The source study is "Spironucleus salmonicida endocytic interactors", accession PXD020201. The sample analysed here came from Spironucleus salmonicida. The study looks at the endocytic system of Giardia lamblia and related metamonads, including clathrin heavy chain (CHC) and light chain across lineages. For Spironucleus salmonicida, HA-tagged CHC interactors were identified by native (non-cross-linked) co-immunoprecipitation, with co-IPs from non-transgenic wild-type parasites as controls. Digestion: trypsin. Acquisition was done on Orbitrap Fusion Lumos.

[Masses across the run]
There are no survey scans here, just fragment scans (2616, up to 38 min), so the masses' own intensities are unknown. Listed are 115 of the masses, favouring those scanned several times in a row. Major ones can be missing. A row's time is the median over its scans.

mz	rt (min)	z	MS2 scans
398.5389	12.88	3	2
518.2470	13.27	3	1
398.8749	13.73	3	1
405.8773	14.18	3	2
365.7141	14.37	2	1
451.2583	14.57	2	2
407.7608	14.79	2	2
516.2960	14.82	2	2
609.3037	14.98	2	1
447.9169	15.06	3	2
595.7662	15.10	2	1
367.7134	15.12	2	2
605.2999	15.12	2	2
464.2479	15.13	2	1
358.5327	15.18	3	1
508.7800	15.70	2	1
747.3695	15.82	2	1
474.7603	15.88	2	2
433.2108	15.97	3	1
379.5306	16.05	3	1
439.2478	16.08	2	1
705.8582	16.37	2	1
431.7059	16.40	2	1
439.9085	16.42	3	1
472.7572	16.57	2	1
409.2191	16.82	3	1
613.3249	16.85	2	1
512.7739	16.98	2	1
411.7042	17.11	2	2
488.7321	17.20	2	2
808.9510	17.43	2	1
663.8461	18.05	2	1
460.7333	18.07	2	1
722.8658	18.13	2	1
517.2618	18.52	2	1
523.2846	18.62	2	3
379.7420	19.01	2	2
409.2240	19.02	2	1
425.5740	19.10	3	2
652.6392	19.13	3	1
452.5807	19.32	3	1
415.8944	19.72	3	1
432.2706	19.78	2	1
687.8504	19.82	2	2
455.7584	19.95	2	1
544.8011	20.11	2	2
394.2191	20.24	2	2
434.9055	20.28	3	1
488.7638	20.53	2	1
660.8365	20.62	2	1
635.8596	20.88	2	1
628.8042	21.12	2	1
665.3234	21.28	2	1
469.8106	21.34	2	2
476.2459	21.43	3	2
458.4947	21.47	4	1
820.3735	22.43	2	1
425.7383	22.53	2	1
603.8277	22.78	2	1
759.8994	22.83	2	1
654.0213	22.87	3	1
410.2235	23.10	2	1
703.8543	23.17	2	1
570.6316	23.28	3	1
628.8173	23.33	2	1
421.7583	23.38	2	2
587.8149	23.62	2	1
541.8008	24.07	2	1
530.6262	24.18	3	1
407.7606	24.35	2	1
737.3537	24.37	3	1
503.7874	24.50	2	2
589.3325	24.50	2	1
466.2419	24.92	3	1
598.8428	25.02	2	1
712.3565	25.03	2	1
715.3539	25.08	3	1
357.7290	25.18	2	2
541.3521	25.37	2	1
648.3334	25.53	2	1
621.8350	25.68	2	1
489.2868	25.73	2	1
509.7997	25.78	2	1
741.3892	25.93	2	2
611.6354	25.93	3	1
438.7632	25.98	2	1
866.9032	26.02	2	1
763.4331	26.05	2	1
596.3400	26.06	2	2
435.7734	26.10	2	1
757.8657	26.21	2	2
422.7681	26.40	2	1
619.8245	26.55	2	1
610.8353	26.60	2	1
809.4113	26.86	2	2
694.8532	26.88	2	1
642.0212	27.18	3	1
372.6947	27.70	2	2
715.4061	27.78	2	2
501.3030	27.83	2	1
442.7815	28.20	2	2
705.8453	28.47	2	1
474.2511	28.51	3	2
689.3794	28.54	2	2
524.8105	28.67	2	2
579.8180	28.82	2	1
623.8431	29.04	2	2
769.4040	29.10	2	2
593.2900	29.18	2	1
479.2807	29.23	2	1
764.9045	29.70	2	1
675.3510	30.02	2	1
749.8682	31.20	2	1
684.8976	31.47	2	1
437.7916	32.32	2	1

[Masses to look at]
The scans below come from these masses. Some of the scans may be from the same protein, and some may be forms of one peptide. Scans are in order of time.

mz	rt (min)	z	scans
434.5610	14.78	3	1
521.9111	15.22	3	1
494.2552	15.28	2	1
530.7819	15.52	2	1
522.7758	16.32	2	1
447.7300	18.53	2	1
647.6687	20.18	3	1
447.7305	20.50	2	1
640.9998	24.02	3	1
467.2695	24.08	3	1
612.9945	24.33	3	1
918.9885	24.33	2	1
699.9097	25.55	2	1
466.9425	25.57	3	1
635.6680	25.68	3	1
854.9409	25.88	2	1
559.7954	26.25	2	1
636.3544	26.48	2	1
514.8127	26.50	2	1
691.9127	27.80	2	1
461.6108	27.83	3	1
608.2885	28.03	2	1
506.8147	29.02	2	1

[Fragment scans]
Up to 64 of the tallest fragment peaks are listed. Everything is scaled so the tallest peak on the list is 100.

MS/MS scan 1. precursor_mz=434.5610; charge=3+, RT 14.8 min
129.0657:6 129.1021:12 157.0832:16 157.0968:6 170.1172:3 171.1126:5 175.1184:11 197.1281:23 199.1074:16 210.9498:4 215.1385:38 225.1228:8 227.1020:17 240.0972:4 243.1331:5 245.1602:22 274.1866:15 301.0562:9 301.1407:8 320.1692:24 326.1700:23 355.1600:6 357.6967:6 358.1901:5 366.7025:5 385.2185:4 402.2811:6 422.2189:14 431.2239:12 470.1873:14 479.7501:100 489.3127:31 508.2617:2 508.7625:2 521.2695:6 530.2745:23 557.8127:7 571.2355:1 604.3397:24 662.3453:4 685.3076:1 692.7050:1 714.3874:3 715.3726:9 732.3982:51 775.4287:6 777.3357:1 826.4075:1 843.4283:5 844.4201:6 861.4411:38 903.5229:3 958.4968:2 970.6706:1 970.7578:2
Putative peptide: EITPEQDSKVR, probability 0.99
Peak identities: internal TP-CO (171.1126); y1 (175.1184); internal TP (199.1074); a2 (215.1385); b2-H2O (225.1228); internal PE (227.1020); b2 (243.1331); y4(2+) (245.1602); y2 (274.1866); y8(3+) (320.1692); b3-H2O (326.1700); internal PEQ (355.1600); y6-H2O(2+) (357.6967); y6-NH3(2+) (358.1901); y6(2+) (366.7025); y3 (402.2811); y7-H2O(2+) (422.2189); y7(2+) (431.2239); internal PEQD (470.1873); y8(2+) (479.7501); y4 (489.3127); y9-H2O(2+) (521.2695); y9(2+) (530.2745); y5 (604.3397); y6-H2O (714.3874); y6-NH3 (715.3726); y6 (732.3982); y7-H2O (843.4283); y7-NH3 (844.4201); y7 (861.4411); y8 (958.4968)

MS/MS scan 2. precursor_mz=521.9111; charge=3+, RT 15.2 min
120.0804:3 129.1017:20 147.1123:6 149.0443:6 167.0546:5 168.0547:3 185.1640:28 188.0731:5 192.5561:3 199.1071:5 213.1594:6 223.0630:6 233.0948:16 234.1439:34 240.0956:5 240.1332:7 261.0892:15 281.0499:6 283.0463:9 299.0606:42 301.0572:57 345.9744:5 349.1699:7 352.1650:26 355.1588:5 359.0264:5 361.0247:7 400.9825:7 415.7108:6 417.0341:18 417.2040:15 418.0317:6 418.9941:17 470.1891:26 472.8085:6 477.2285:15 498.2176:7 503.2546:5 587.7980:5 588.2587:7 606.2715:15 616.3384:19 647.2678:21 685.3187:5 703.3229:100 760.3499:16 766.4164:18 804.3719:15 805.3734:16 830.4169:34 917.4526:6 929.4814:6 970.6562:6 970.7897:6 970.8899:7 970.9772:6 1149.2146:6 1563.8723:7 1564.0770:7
Putative peptide: MEEKEITPEQDSK, probability 0.99
Peak identities: y1-H2O (129.1017); y1 (147.1123); a2 (233.0948); y2 (234.1439); b2 (261.0892); y3 (349.1699); y6(2+) (352.1650); internal PEQ (355.1588); internal PEQD (470.1891); y4 (477.2285); y10(2+) (587.7980); y5-H2O (588.2587); y5 (606.2715); b5 (647.2678); y6-H2O (685.3187); y6 (703.3229); b6 (760.3499); y7 (804.3719); y7 M+1 (805.3734); y8 (917.4526)

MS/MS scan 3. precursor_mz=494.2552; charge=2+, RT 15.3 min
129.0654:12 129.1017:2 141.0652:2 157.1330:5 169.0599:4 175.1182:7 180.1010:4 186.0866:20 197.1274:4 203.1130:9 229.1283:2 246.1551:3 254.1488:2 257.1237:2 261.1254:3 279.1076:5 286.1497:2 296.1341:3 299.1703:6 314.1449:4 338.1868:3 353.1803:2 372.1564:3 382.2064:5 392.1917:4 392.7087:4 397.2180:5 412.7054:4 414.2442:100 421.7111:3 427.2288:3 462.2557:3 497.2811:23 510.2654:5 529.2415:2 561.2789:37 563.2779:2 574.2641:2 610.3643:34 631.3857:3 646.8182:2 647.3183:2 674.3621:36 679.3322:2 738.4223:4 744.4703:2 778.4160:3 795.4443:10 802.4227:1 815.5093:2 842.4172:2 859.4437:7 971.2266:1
Putative peptide: GAGQLM[+15.9949]PAAR, probability 0.99
Peak identities: b2 (129.0654); y1 (175.1182); b3 (186.0866); y2-NH3 (229.1283); y2 (246.1551); internal AGQ (257.1237); internal LM[+15.9949] (261.1254); a4 (286.1497); b4-H2O (296.1341); internal GQL (299.1703); b4 (314.1449); y4-NH3 (397.2180); y4 (414.2442); y8-NH3(2+) (421.7111); b5 (427.2288); precursor-CH4SO(2+) (462.2557); y5-CH4SO (497.2811); b6-CH4SO (510.2654); y5 (561.2789); b6 (574.2641); y6-CH4SO (610.3643); y6 (674.3621); y7-CH4SO (738.4223); y8-CH4SO (795.4443); y7 (802.4227); y8-NH3 (842.4172); y8 (859.4437)

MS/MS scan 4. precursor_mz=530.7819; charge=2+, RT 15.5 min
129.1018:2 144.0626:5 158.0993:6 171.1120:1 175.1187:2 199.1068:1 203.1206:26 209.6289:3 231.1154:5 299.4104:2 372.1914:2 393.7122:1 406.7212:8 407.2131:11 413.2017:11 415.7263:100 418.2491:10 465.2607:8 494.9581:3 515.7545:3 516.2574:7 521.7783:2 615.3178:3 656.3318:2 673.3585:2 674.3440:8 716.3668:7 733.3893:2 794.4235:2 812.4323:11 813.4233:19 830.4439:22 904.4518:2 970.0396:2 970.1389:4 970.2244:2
Putative peptide: MVPTVDRSR, probability 0.95
Peak identities: internal PT-CO (171.1120); y1 (175.1187); internal PT (199.1068); a2 (203.1206); b2 (231.1154); y7-H2O(2+) (406.7212); y7-NH3(2+) (407.2131); internal PTVD (413.2017); y7(2+) (415.7263); y3 (418.2491); y8(2+) (465.2607); precursor-H2O(2+) (521.7783); y5-NH3 (615.3178); internal PTVDRS (656.3318); y6-NH3 (716.3668); y6 (733.3893); y7-H2O (812.4323); y7-NH3 (813.4233); y7 (830.4439)

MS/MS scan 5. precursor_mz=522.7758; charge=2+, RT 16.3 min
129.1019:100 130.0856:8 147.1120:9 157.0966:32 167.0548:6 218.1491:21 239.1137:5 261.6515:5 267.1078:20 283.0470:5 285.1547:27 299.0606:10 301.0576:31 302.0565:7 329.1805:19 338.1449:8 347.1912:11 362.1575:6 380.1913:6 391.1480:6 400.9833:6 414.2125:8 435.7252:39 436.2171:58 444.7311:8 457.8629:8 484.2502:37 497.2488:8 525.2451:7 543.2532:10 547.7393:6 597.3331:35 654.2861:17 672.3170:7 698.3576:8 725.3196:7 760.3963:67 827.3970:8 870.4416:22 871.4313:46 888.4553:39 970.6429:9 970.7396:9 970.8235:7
Putative peptide: GVQYLHEAK, probability 0.99
Peak identities: a2 (129.1019); y1-NH3 (130.0856); y1 (147.1120); b2 (157.0966); y2 (218.1491); internal HE-CO (239.1137); internal HE (267.1078); b3 (285.1547); y3-H2O (329.1805); internal HEA (338.1449); y3 (347.1912); internal LHE (380.1913); internal YLH (414.2125); y7-H2O(2+) (435.7252); y7-NH3(2+) (436.2171); y7(2+) (444.7311); y4 (484.2502); internal YLHE (543.2532); y5 (597.3331); b6 (698.3576); y6 (760.3963); b7 (827.3970); y7-H2O (870.4416); y7-NH3 (871.4313); y7 (888.4553)

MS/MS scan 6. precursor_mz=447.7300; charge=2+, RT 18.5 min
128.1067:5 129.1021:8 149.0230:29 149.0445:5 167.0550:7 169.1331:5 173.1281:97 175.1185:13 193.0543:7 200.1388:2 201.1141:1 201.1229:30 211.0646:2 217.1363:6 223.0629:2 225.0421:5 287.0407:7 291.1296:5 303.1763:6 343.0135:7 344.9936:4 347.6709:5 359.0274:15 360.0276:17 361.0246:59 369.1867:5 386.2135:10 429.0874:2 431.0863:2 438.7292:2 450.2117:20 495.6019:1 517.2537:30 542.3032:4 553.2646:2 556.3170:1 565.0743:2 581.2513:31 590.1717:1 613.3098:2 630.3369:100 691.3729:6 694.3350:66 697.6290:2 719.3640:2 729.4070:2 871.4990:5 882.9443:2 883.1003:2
Putative peptide: TVLMM[+15.9949]GAR, probability 0.98
Peak identities: a2 (173.1281); y1 (175.1185); b2 (201.1229); y5(2+) (291.1296); y3 (303.1763); y6(2+) (347.6709); y4-CH4SO (386.2135); y4 (450.2117); y5-CH4SO (517.2537); y5 (581.2513); y6-CH4SO (630.3369); y6 (694.3350); y7-CH4SO (729.4070)

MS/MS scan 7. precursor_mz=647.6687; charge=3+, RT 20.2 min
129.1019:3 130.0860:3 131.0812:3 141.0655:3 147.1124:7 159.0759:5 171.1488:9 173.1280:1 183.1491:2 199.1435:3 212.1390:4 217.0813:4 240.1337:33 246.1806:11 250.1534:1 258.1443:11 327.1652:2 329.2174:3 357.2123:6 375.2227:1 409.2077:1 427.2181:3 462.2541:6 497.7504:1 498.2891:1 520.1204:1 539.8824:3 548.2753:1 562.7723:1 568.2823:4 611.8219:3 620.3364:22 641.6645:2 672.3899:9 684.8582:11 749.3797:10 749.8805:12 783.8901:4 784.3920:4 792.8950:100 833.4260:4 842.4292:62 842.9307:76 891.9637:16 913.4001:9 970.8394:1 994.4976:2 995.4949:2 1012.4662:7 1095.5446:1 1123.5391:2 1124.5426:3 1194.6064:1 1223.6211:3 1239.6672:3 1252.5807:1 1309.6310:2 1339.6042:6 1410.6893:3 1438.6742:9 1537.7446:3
Putative peptide: GTVVSEEPREGQPLSEVK, probability 0.99
Peak identities: y1-H2O (129.1019); y1-NH3 (130.0860); a2 (131.0812); b2-H2O (141.0655); y1 (147.1124); b2 (159.0759); internal VV-CO (171.1488); internal VV (199.1435); internal SE (217.0813); b3-H2O (240.1337); y2 (246.1806); b3 (258.1443); a4 (329.2174); b4 (357.2123); y3 (375.2227); internal PLSE (427.2181); y4 (462.2541); internal PREGQ (568.2823); y11-NH3(2+) (611.8219); y11(2+) (620.3364); precursor-H2O(3+) (641.6645); y6 (672.3899); y12(2+) (684.8582); y13(2+) (749.3797); y13(2+) M+1 (749.8805); b15(2+) (783.8901); b15(2+) M+1 (784.3920); y14(2+) (792.8950); y15-H2O(2+) (833.4260); y15(2+) (842.4292); y15(2+) M+1 (842.9307); y16(2+) (891.9637); b11-H2O (1123.5391); b11-H2O M+1 (1124.5426); y11 (1239.6672); b12-NH3 (1252.5807)

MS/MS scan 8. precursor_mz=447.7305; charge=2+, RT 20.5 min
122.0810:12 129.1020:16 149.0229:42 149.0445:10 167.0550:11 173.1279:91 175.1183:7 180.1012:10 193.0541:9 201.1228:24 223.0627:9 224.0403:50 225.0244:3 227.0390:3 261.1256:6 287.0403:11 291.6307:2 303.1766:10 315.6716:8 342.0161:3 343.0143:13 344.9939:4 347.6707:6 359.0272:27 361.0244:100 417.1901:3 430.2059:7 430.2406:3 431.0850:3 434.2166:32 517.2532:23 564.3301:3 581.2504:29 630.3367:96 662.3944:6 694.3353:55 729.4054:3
The same precursor as scan 6, but 2 min later. A modification may sit on another residue here, which would move the fragments between the two sites. Recurring here: that scan's b2, y1, y3, y5, y6 and y6(2+).
Putative peptide: TVLM[+15.9949]MGAR, probability 0.99
Peak identities: a2 (173.1279); y1 (175.1183); b2 (201.1228); y3 (303.1766); y6-CH4SO(2+) (315.6716); y6(2+) (347.6707); y4-NH3 (417.1901); y4 (434.2166); y5-CH4SO (517.2532); y5 (581.2504); y6-CH4SO (630.3367); y6 (694.3353); y7-CH4SO (729.4054)

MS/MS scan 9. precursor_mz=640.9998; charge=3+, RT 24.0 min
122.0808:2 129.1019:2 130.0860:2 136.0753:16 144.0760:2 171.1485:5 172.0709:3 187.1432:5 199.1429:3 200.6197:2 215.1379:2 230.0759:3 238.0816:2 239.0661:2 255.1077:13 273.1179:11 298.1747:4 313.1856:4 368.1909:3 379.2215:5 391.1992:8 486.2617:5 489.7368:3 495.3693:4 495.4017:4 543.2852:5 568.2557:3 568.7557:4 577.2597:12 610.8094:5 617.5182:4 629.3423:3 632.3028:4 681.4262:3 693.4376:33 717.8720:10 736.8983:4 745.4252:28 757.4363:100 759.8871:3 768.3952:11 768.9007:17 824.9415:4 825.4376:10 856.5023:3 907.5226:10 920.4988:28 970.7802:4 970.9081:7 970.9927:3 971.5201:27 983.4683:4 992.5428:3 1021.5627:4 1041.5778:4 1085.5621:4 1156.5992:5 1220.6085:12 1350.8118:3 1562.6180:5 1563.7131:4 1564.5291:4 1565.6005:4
Putative peptide: NGTLTTIDNAYPIRPM[+15.9949]K, probability 0.99
Peak identities: y1-H2O (129.1019); y1-NH3 (130.0860); imm Y (136.0753); a2 (144.0760); b2 (172.0709); internal TL-CO (187.1432); internal TL (215.1379); internal DN (230.0759); b3-H2O (255.1077); b3 (273.1179); b4-H2O (368.1909); y6(2+) (379.2215); y3 (391.1992); y10(2+) (610.8094); y6-CH4SO (693.4376); y12(2+) (717.8720); y6 (757.4363); y13-NH3(2+) (759.8871); y13(2+) (768.3952); y13(2+) M+1 (768.9007); y14(2+) (824.9415); y7-CH4SO (856.5023); y7 (920.4988); b10-H2O (983.4683); y9-CH4SO (1041.5778); y10-CH4SO (1156.5992); y10 (1220.6085)

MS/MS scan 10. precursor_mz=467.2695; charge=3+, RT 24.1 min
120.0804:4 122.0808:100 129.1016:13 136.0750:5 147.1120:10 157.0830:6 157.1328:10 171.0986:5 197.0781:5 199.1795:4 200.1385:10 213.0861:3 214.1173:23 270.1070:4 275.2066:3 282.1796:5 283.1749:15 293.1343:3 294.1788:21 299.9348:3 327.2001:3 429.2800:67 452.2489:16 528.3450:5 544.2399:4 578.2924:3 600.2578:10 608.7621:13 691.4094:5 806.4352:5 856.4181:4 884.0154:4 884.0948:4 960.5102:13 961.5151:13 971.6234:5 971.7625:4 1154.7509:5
Putative peptide: VNILGPDYVPGKK, probability 0.99
Peak identities: y1-H2O (129.1016); imm Y (136.0750); y1 (147.1120); b2 (214.1173); internal GPD (270.1070); y2 (275.2066); internal PGK (283.1749); b3 (327.2001); y4 (429.2800); y8(2+) (452.2489); y5 (528.3450); y6 (691.4094); y7 (806.4352); y9 (960.5102); y9 M+1 (961.5151)

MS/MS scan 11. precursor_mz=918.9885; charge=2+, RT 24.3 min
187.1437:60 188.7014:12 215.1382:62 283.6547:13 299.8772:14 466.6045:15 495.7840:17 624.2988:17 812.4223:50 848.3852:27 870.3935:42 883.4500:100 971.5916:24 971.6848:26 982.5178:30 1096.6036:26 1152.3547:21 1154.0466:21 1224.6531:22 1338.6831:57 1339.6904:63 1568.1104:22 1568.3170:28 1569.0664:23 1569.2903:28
Putative peptide: TIGQVNELVTTYQDKK, probability 0.90
Peak identities: a2 (187.1437); b2 (215.1382); y7 (883.4500); y8 (982.5178); y10 (1224.6531); y11 (1338.6831); y11 M+1 (1339.6904)

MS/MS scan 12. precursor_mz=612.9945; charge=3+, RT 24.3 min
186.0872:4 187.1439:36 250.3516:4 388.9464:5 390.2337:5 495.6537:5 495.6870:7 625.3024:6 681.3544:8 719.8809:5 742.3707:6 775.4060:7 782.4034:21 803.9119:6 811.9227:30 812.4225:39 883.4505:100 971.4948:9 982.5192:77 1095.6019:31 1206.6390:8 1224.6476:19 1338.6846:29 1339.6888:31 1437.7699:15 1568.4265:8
The same neutral mass as scan 11, at another charge and at about the same time. The peaks in common include that scan's y7, y8, y10 and y11.
Putative peptide: TIGQVNELVTTYQDKK, probability 0.99
Peak identities: internal GQ (186.0872); a2 (187.1439); y3 (390.2337); y5 (681.3544); b7 (742.3707); y6 (782.4034); y14(2+) (811.9227); y14(2+) M+1 (812.4225); y7 (883.4505); y8 (982.5192); y9 (1095.6019); y10-H2O (1206.6390); y10 (1224.6476); y11 (1338.6846); y11 M+1 (1339.6888); y12 (1437.7699)

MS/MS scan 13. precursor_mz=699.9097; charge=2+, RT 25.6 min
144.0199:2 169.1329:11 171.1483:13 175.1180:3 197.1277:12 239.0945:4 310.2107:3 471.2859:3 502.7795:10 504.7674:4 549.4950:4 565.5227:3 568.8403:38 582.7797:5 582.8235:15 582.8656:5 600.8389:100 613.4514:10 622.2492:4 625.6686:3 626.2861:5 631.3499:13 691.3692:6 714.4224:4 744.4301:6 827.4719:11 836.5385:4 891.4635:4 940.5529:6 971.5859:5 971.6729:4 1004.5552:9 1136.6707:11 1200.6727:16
Putative peptide: VVPVLM[+15.9949]LNKVDR, probability 0.99
Peak identities: internal VP-CO (169.1329); a2 (171.1483); y1 (175.1180); internal VP (197.1277); internal PVL (310.2107); y8(2+) (502.7795); y10-CH4SO(2+) (568.8403); y10(2+) (600.8389); y5 (631.3499); y6 (744.4301); y7-CH4SO (827.4719); y7 (891.4635); y8-CH4SO (940.5529); y8 (1004.5552); y10-CH4SO (1136.6707); y10 (1200.6727)

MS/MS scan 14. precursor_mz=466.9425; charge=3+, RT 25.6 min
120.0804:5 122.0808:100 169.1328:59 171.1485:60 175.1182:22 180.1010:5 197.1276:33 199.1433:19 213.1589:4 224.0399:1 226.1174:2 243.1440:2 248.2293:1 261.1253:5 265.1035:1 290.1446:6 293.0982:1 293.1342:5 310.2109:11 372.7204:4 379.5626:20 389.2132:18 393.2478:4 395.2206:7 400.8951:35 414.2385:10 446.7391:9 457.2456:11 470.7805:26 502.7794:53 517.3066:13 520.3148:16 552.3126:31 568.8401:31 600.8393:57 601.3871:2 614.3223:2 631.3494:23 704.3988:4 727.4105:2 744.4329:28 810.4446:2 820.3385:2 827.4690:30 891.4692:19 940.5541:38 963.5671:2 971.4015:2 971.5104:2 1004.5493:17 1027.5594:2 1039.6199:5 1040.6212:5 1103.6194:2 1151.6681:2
Same neutral mass as scan 13, at another charge and at about the same time. Shared peaks include that scan's y1, y5, y6, y7, y8, y8(2+) and y10(2+).
Putative peptide: VVPVLM[+15.9949]LNKVDR, probability 0.99
Peak identities: internal VP-CO (169.1328); a2 (171.1485); y1 (175.1182); internal VP (197.1276); b2 (199.1433); internal VL (213.1589); internal NK (243.1440); internal LM[+15.9949] (261.1253); y2 (290.1446); internal PVL (310.2109); y6(2+) (372.7204); y3 (389.2132); y10(3+) (400.8951); internal PVLM[+15.9949] (457.2456); y8-CH4SO(2+) (470.7805); y8(2+) (502.7794); y4 (517.3066); y9-CH4SO(2+) (520.3148); y9(2+) (552.3126); y10-CH4SO(2+) (568.8401); y10(2+) (600.8393); y5-NH3 (614.3223); y5 (631.3494); y6-NH3 (727.4105); y6 (744.4329); y7-CH4SO (827.4690); y7 (891.4692); y8-CH4SO (940.5541); y8 (1004.5493); y9-CH4SO (1039.6199); y9-CH4SO M+1 (1040.6212); y9 (1103.6194)

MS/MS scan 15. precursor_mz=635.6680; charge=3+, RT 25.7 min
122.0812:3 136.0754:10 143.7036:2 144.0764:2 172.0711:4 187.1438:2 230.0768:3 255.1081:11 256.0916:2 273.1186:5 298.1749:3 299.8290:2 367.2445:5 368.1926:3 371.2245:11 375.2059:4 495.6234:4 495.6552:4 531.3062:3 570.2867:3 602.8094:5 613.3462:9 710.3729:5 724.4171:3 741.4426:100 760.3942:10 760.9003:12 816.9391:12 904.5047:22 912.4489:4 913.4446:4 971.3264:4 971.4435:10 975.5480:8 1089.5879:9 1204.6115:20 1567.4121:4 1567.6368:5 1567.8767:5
Compared with scan 9, this peptide measures about 16.00 Da lighter. The peaks in common include that scan's b2 and b3. Shifted by that mass, divided by the ion's charge: that scan's y3 to 375.2059, y6 to 741.4426, y6(2+) to 371.2245, y7 to 904.5047, y10 to 1204.6115.
Putative peptide: NGTLTTIDNAYPIRPMK, probability 0.99
Peak identities: imm Y (136.0754); a2 (144.0764); b2 (172.0711); internal DN (230.0768); b3-H2O (255.1081); b3-NH3 (256.0916); b3 (273.1186); internal PIR (367.2445); b4-H2O (368.1926); y6(2+) (371.2245); y3 (375.2059); y4 (531.3062); b6-H2O (570.2867); y10(2+) (602.8094); y6-NH3 (724.4171); y6 (741.4426); y13(2+) (760.3942); y13(2+) M+1 (760.9003); y14(2+) (816.9391); y7 (904.5047); y8 (975.5480); y9 (1089.5879); y10 (1204.6115)

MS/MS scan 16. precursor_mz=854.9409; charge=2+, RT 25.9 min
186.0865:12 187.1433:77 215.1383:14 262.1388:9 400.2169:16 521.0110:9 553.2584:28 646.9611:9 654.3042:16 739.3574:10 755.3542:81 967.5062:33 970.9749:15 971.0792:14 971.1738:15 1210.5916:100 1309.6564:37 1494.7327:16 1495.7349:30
Compared with scan 12, the neutral mass is about 128.09 Da lighter. Moved by the same mass: scan 12's y3 to 262.1388 (y2 here), y5 to 553.2584 (y4 here), y6 to 654.3042 (y5 here), y7 to 755.3542 (y6 here), y9 to 967.5062 (y8 here).
Putative peptide: TIGQVNELVTTYQDK, probability 0.99
Peak identities: internal GQ (186.0865); a2 (187.1433); b2 (215.1383); y2 (262.1388); b4 (400.2169); y4 (553.2584); y5 (654.3042); y13-NH3(2+) (739.3574); y6 (755.3542); y8 (967.5062); y10 (1210.5916); y11 (1309.6564); y13 (1494.7327)

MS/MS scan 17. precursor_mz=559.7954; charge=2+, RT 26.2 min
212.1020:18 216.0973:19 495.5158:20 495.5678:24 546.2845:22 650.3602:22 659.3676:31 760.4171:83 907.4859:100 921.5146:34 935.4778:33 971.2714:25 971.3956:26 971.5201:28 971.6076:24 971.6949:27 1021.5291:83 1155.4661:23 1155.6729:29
Putative peptide: PNFTIEEIR, probability 0.99
Peak identities: b2 (212.1020); y4 (546.2845); y5 (659.3676); y6 (760.4171); y7 (907.4859); y8 (1021.5291)

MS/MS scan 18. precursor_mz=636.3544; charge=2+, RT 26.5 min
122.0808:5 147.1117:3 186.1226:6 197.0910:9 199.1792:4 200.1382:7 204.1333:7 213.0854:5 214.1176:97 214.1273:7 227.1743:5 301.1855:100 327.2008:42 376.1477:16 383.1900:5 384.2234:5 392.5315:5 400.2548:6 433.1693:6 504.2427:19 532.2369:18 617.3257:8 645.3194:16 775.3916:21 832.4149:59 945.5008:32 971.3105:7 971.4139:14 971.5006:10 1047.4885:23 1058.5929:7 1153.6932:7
Against scan 10, the neutral mass is about 128.09 Da lighter. Shared peaks include that scan's b2, b3 and y1. Moved by the same mass: scan 10's y4 to 301.1855 (y3 here), y5 to 400.2548 (y4 here), y9 to 832.4149 (y8 here).
Putative peptide: VNILGPDYVPGK, probability 0.99
Peak identities: y1 (147.1117); a2 (186.1226); b2-NH3 (197.0910); internal IL-CO (199.1792); y2 (204.1333); internal PD (213.0854); b2 (214.1176); internal IL (227.1743); y3 (301.1855); b3 (327.2008); internal PDY (376.1477); internal LGPD (383.1900); y4 (400.2548); internal GPDY (433.1693); y7 (775.3916); y8 (832.4149); y9 (945.5008); y10 (1058.5929)

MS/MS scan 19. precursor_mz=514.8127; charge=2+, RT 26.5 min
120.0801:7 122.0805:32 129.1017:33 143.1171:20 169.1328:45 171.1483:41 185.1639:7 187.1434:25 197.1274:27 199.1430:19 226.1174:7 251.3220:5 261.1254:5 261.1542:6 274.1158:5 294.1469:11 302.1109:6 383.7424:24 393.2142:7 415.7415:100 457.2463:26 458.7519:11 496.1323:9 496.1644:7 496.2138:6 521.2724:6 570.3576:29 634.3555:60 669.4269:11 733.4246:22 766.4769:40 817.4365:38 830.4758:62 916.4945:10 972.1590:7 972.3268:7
Against scan 13, this peptide measures about 370.19 Da lighter. Moved by the same mass, divided by the ion's charge: that scan's y5 to 261.1542 (y2 here), y7 to 521.2724 (y4 here), y8 to 634.3555 (y5 here), y10 to 830.4758 (y7 here), y10(2+) to 415.7415 (y7(2+) here).
Putative peptide: VVPVLM[+15.9949]LNK, probability 0.99
Peak identities: y1-H2O (129.1017); internal VP-CO (169.1328); a2 (171.1483); internal VP (197.1274); b2 (199.1430); internal LM[+15.9949] (261.1254); y2 (261.1542); y7-CH4SO(2+) (383.7424); y7(2+) (415.7415); internal PVLM[+15.9949] (457.2463); y4 (521.2724); y5-CH4SO (570.3576); y5 (634.3555); y6-CH4SO (669.4269); y6 (733.4246); y7-CH4SO (766.4769); y7 (830.4758)

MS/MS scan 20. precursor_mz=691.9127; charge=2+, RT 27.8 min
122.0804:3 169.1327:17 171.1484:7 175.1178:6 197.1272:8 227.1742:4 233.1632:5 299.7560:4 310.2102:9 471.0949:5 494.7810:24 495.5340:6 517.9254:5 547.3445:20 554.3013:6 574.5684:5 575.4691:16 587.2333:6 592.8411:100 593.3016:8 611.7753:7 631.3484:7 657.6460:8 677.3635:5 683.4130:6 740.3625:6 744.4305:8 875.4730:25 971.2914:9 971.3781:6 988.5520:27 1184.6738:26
Relative to scan 13, this peptide measures about 15.99 Da lighter. Shared peaks include that scan's y1, y5 and y6. Shifted by that mass, divided by the ion's charge: scan 13's y7 to 875.4730, y8 to 988.5520, y8(2+) to 494.7810, y10 to 1184.6738, y10(2+) to 592.8411.
Putative peptide: VVPVLMLNKVDR, probability 0.99
Peak identities: internal VP-CO (169.1327); a2 (171.1484); y1 (175.1178); internal VP (197.1272); internal PVL (310.2102); y8(2+) (494.7810); b10(2+) (547.3445); y10(2+) (592.8411); y5 (631.3484); y6 (744.4305); y7 (875.4730); y8 (988.5520); y10 (1184.6738)

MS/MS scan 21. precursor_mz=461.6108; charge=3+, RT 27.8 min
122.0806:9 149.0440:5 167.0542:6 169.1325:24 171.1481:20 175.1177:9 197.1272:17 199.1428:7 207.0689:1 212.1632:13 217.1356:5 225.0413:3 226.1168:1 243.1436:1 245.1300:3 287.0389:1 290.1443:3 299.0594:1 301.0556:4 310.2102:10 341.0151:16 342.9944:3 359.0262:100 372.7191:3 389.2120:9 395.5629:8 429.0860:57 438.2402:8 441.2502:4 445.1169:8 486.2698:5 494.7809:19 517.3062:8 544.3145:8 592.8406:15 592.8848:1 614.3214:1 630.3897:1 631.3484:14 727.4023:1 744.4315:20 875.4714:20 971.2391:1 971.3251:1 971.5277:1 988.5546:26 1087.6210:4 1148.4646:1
Same neutral mass as scan 20, at another charge and at about the same time. Shared peaks include scan 20's y1, y5, y6, y7, y8, y8(2+) and y10(2+).
Putative peptide: VVPVLMLNKVDR, probability 0.99
Peak identities: a2 (171.1481); y1 (175.1177); b2 (199.1428); y2 (290.1443); internal PVL (310.2102); y6(2+) (372.7191); y3 (389.2120); y10(3+) (395.5629); y7(2+) (438.2402); internal PVLM (441.2502); y8-NH3(2+) (486.2698); y8(2+) (494.7809); y4 (517.3062); y9(2+) (544.3145); y10(2+) (592.8406); y5-NH3 (614.3214); y5 (631.3484); y6-NH3 (727.4023); y6 (744.4315); y7 (875.4714); y8-NH3 (971.5277); y8 (988.5546); y9 (1087.6210)

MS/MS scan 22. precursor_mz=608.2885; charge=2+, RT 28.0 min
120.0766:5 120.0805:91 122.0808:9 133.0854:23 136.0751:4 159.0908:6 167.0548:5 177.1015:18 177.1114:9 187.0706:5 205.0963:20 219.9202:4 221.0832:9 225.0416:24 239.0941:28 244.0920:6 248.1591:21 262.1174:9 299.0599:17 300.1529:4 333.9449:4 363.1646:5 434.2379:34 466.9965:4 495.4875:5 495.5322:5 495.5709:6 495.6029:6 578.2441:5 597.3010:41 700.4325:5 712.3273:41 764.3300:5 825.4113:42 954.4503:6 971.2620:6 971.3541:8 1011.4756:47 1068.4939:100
Putative peptide: FGGELDYWTK, probability 0.99
Peak identities: imm F (120.0805); imm Y (136.0751); imm W (159.0908); a2 (177.1015); internal GE (187.0706); b2 (205.0963); internal GGE (244.0920); y2 (248.1591); b3 (262.1174); internal GEL (300.1529); y3 (434.2379); y4 (597.3010); y5 (712.3273); y6 (825.4113); y7 (954.4503); y8 (1011.4756); y9 (1068.4939)

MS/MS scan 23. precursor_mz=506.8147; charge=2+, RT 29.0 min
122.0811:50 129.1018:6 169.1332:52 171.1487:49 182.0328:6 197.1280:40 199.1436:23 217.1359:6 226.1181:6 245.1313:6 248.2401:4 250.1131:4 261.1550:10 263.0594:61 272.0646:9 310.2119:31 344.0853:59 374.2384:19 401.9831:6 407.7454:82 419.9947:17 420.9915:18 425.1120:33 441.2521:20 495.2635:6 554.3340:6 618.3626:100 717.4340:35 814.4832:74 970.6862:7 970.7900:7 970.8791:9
Against scan 19, the neutral mass is about 16.00 Da lighter. Shared peaks include scan 19's b2 and y2. Moved by the same mass, divided by the ion's charge: that scan's y5 to 618.3626, y6 to 717.4340, y7 to 814.4832, y7(2+) to 407.7454.
Putative peptide: VVPVLMLNK, probability 0.99
Peak identities: y1-H2O (129.1018); internal VP-CO (169.1332); a2 (171.1487); internal VP (197.1280); b2 (199.1436); internal LM-CO (217.1359); internal LM (245.1313); y2 (261.1550); internal PVL (310.2119); y3 (374.2384); y7(2+) (407.7454); internal PVLM (441.2521); internal PVLML (554.3340); y5 (618.3626); y6 (717.4340); y7 (814.4832)

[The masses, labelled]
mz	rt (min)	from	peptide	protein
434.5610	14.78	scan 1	EITPEQDSKVR	Elongation factor 2 (V6LIQ4)
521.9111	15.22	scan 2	MEEKEITPEQDSK	Elongation factor 2 (V6LIQ4)
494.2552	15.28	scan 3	GAGQLM[+15.9949]PAAR	Elongation factor 2 (V6LIQ4)
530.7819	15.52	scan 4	MVPTVDRSR	Elongation factor 2 (V6LIQ4)
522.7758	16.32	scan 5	GVQYLHEAK	Elongation factor 2 (V6LIQ4)
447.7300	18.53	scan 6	TVLMM[+15.9949]GAR	Elongation factor 2 (V6LIQ4)
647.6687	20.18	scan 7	GTVVSEEPREGQPLSEVK	Elongation factor 2 (V6LIQ4)
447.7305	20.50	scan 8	TVLM[+15.9949]MGAR	Elongation factor 2 (V6LIQ4)
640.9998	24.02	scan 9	NGTLTTIDNAYPIRPM[+15.9949]K	Elongation factor 2 (V6LIQ4)
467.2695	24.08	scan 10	VNILGPDYVPGKK	Elongation factor 2 (V6LIQ4)
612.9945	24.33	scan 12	TIGQVNELVTTYQDKK	Elongation factor 2 (V6LIQ4)
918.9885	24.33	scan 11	TIGQVNELVTTYQDKK	Elongation factor 2 (V6LIQ4)
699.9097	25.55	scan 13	VVPVLM[+15.9949]LNKVDR	Elongation factor 2 (V6LIQ4)
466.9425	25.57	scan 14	VVPVLM[+15.9949]LNKVDR	Elongation factor 2 (V6LIQ4)
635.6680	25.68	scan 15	NGTLTTIDNAYPIRPMK	Elongation factor 2 (V6LIQ4)
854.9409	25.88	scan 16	TIGQVNELVTTYQDK	Elongation factor 2 (V6LIQ4)
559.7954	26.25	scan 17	PNFTIEEIR	Elongation factor 2 (V6LIQ4)
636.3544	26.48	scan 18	VNILGPDYVPGK	Elongation factor 2 (V6LIQ4)
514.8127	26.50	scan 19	VVPVLM[+15.9949]LNK	Elongation factor 2 (V6LIQ4)
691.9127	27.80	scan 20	VVPVLMLNKVDR	Elongation factor 2 (V6LIQ4)
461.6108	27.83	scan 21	VVPVLMLNKVDR	Elongation factor 2 (V6LIQ4)
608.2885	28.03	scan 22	FGGELDYWTK	Elongation factor 2 (V6LIQ4)
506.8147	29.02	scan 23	VVPVLMLNK	Elongation factor 2 (V6LIQ4)

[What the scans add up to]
- Scans 1, 2, 3, 4, 5, 6, 7, 8, 9, 10, 11, 12, 13, 14, 15, 16, 17, 18, 19, 20, 21, 22 and 23: 16 peptides of Elongation factor 2 (SS50377_15477, V6LIQ4). These scans cover residues 2-10, 146-157, 176-191, 228-237, 380-388, 406-418, 429-436, 461-477, 598-612, 651-659, 700-709 and 751-768 of its 841 residues.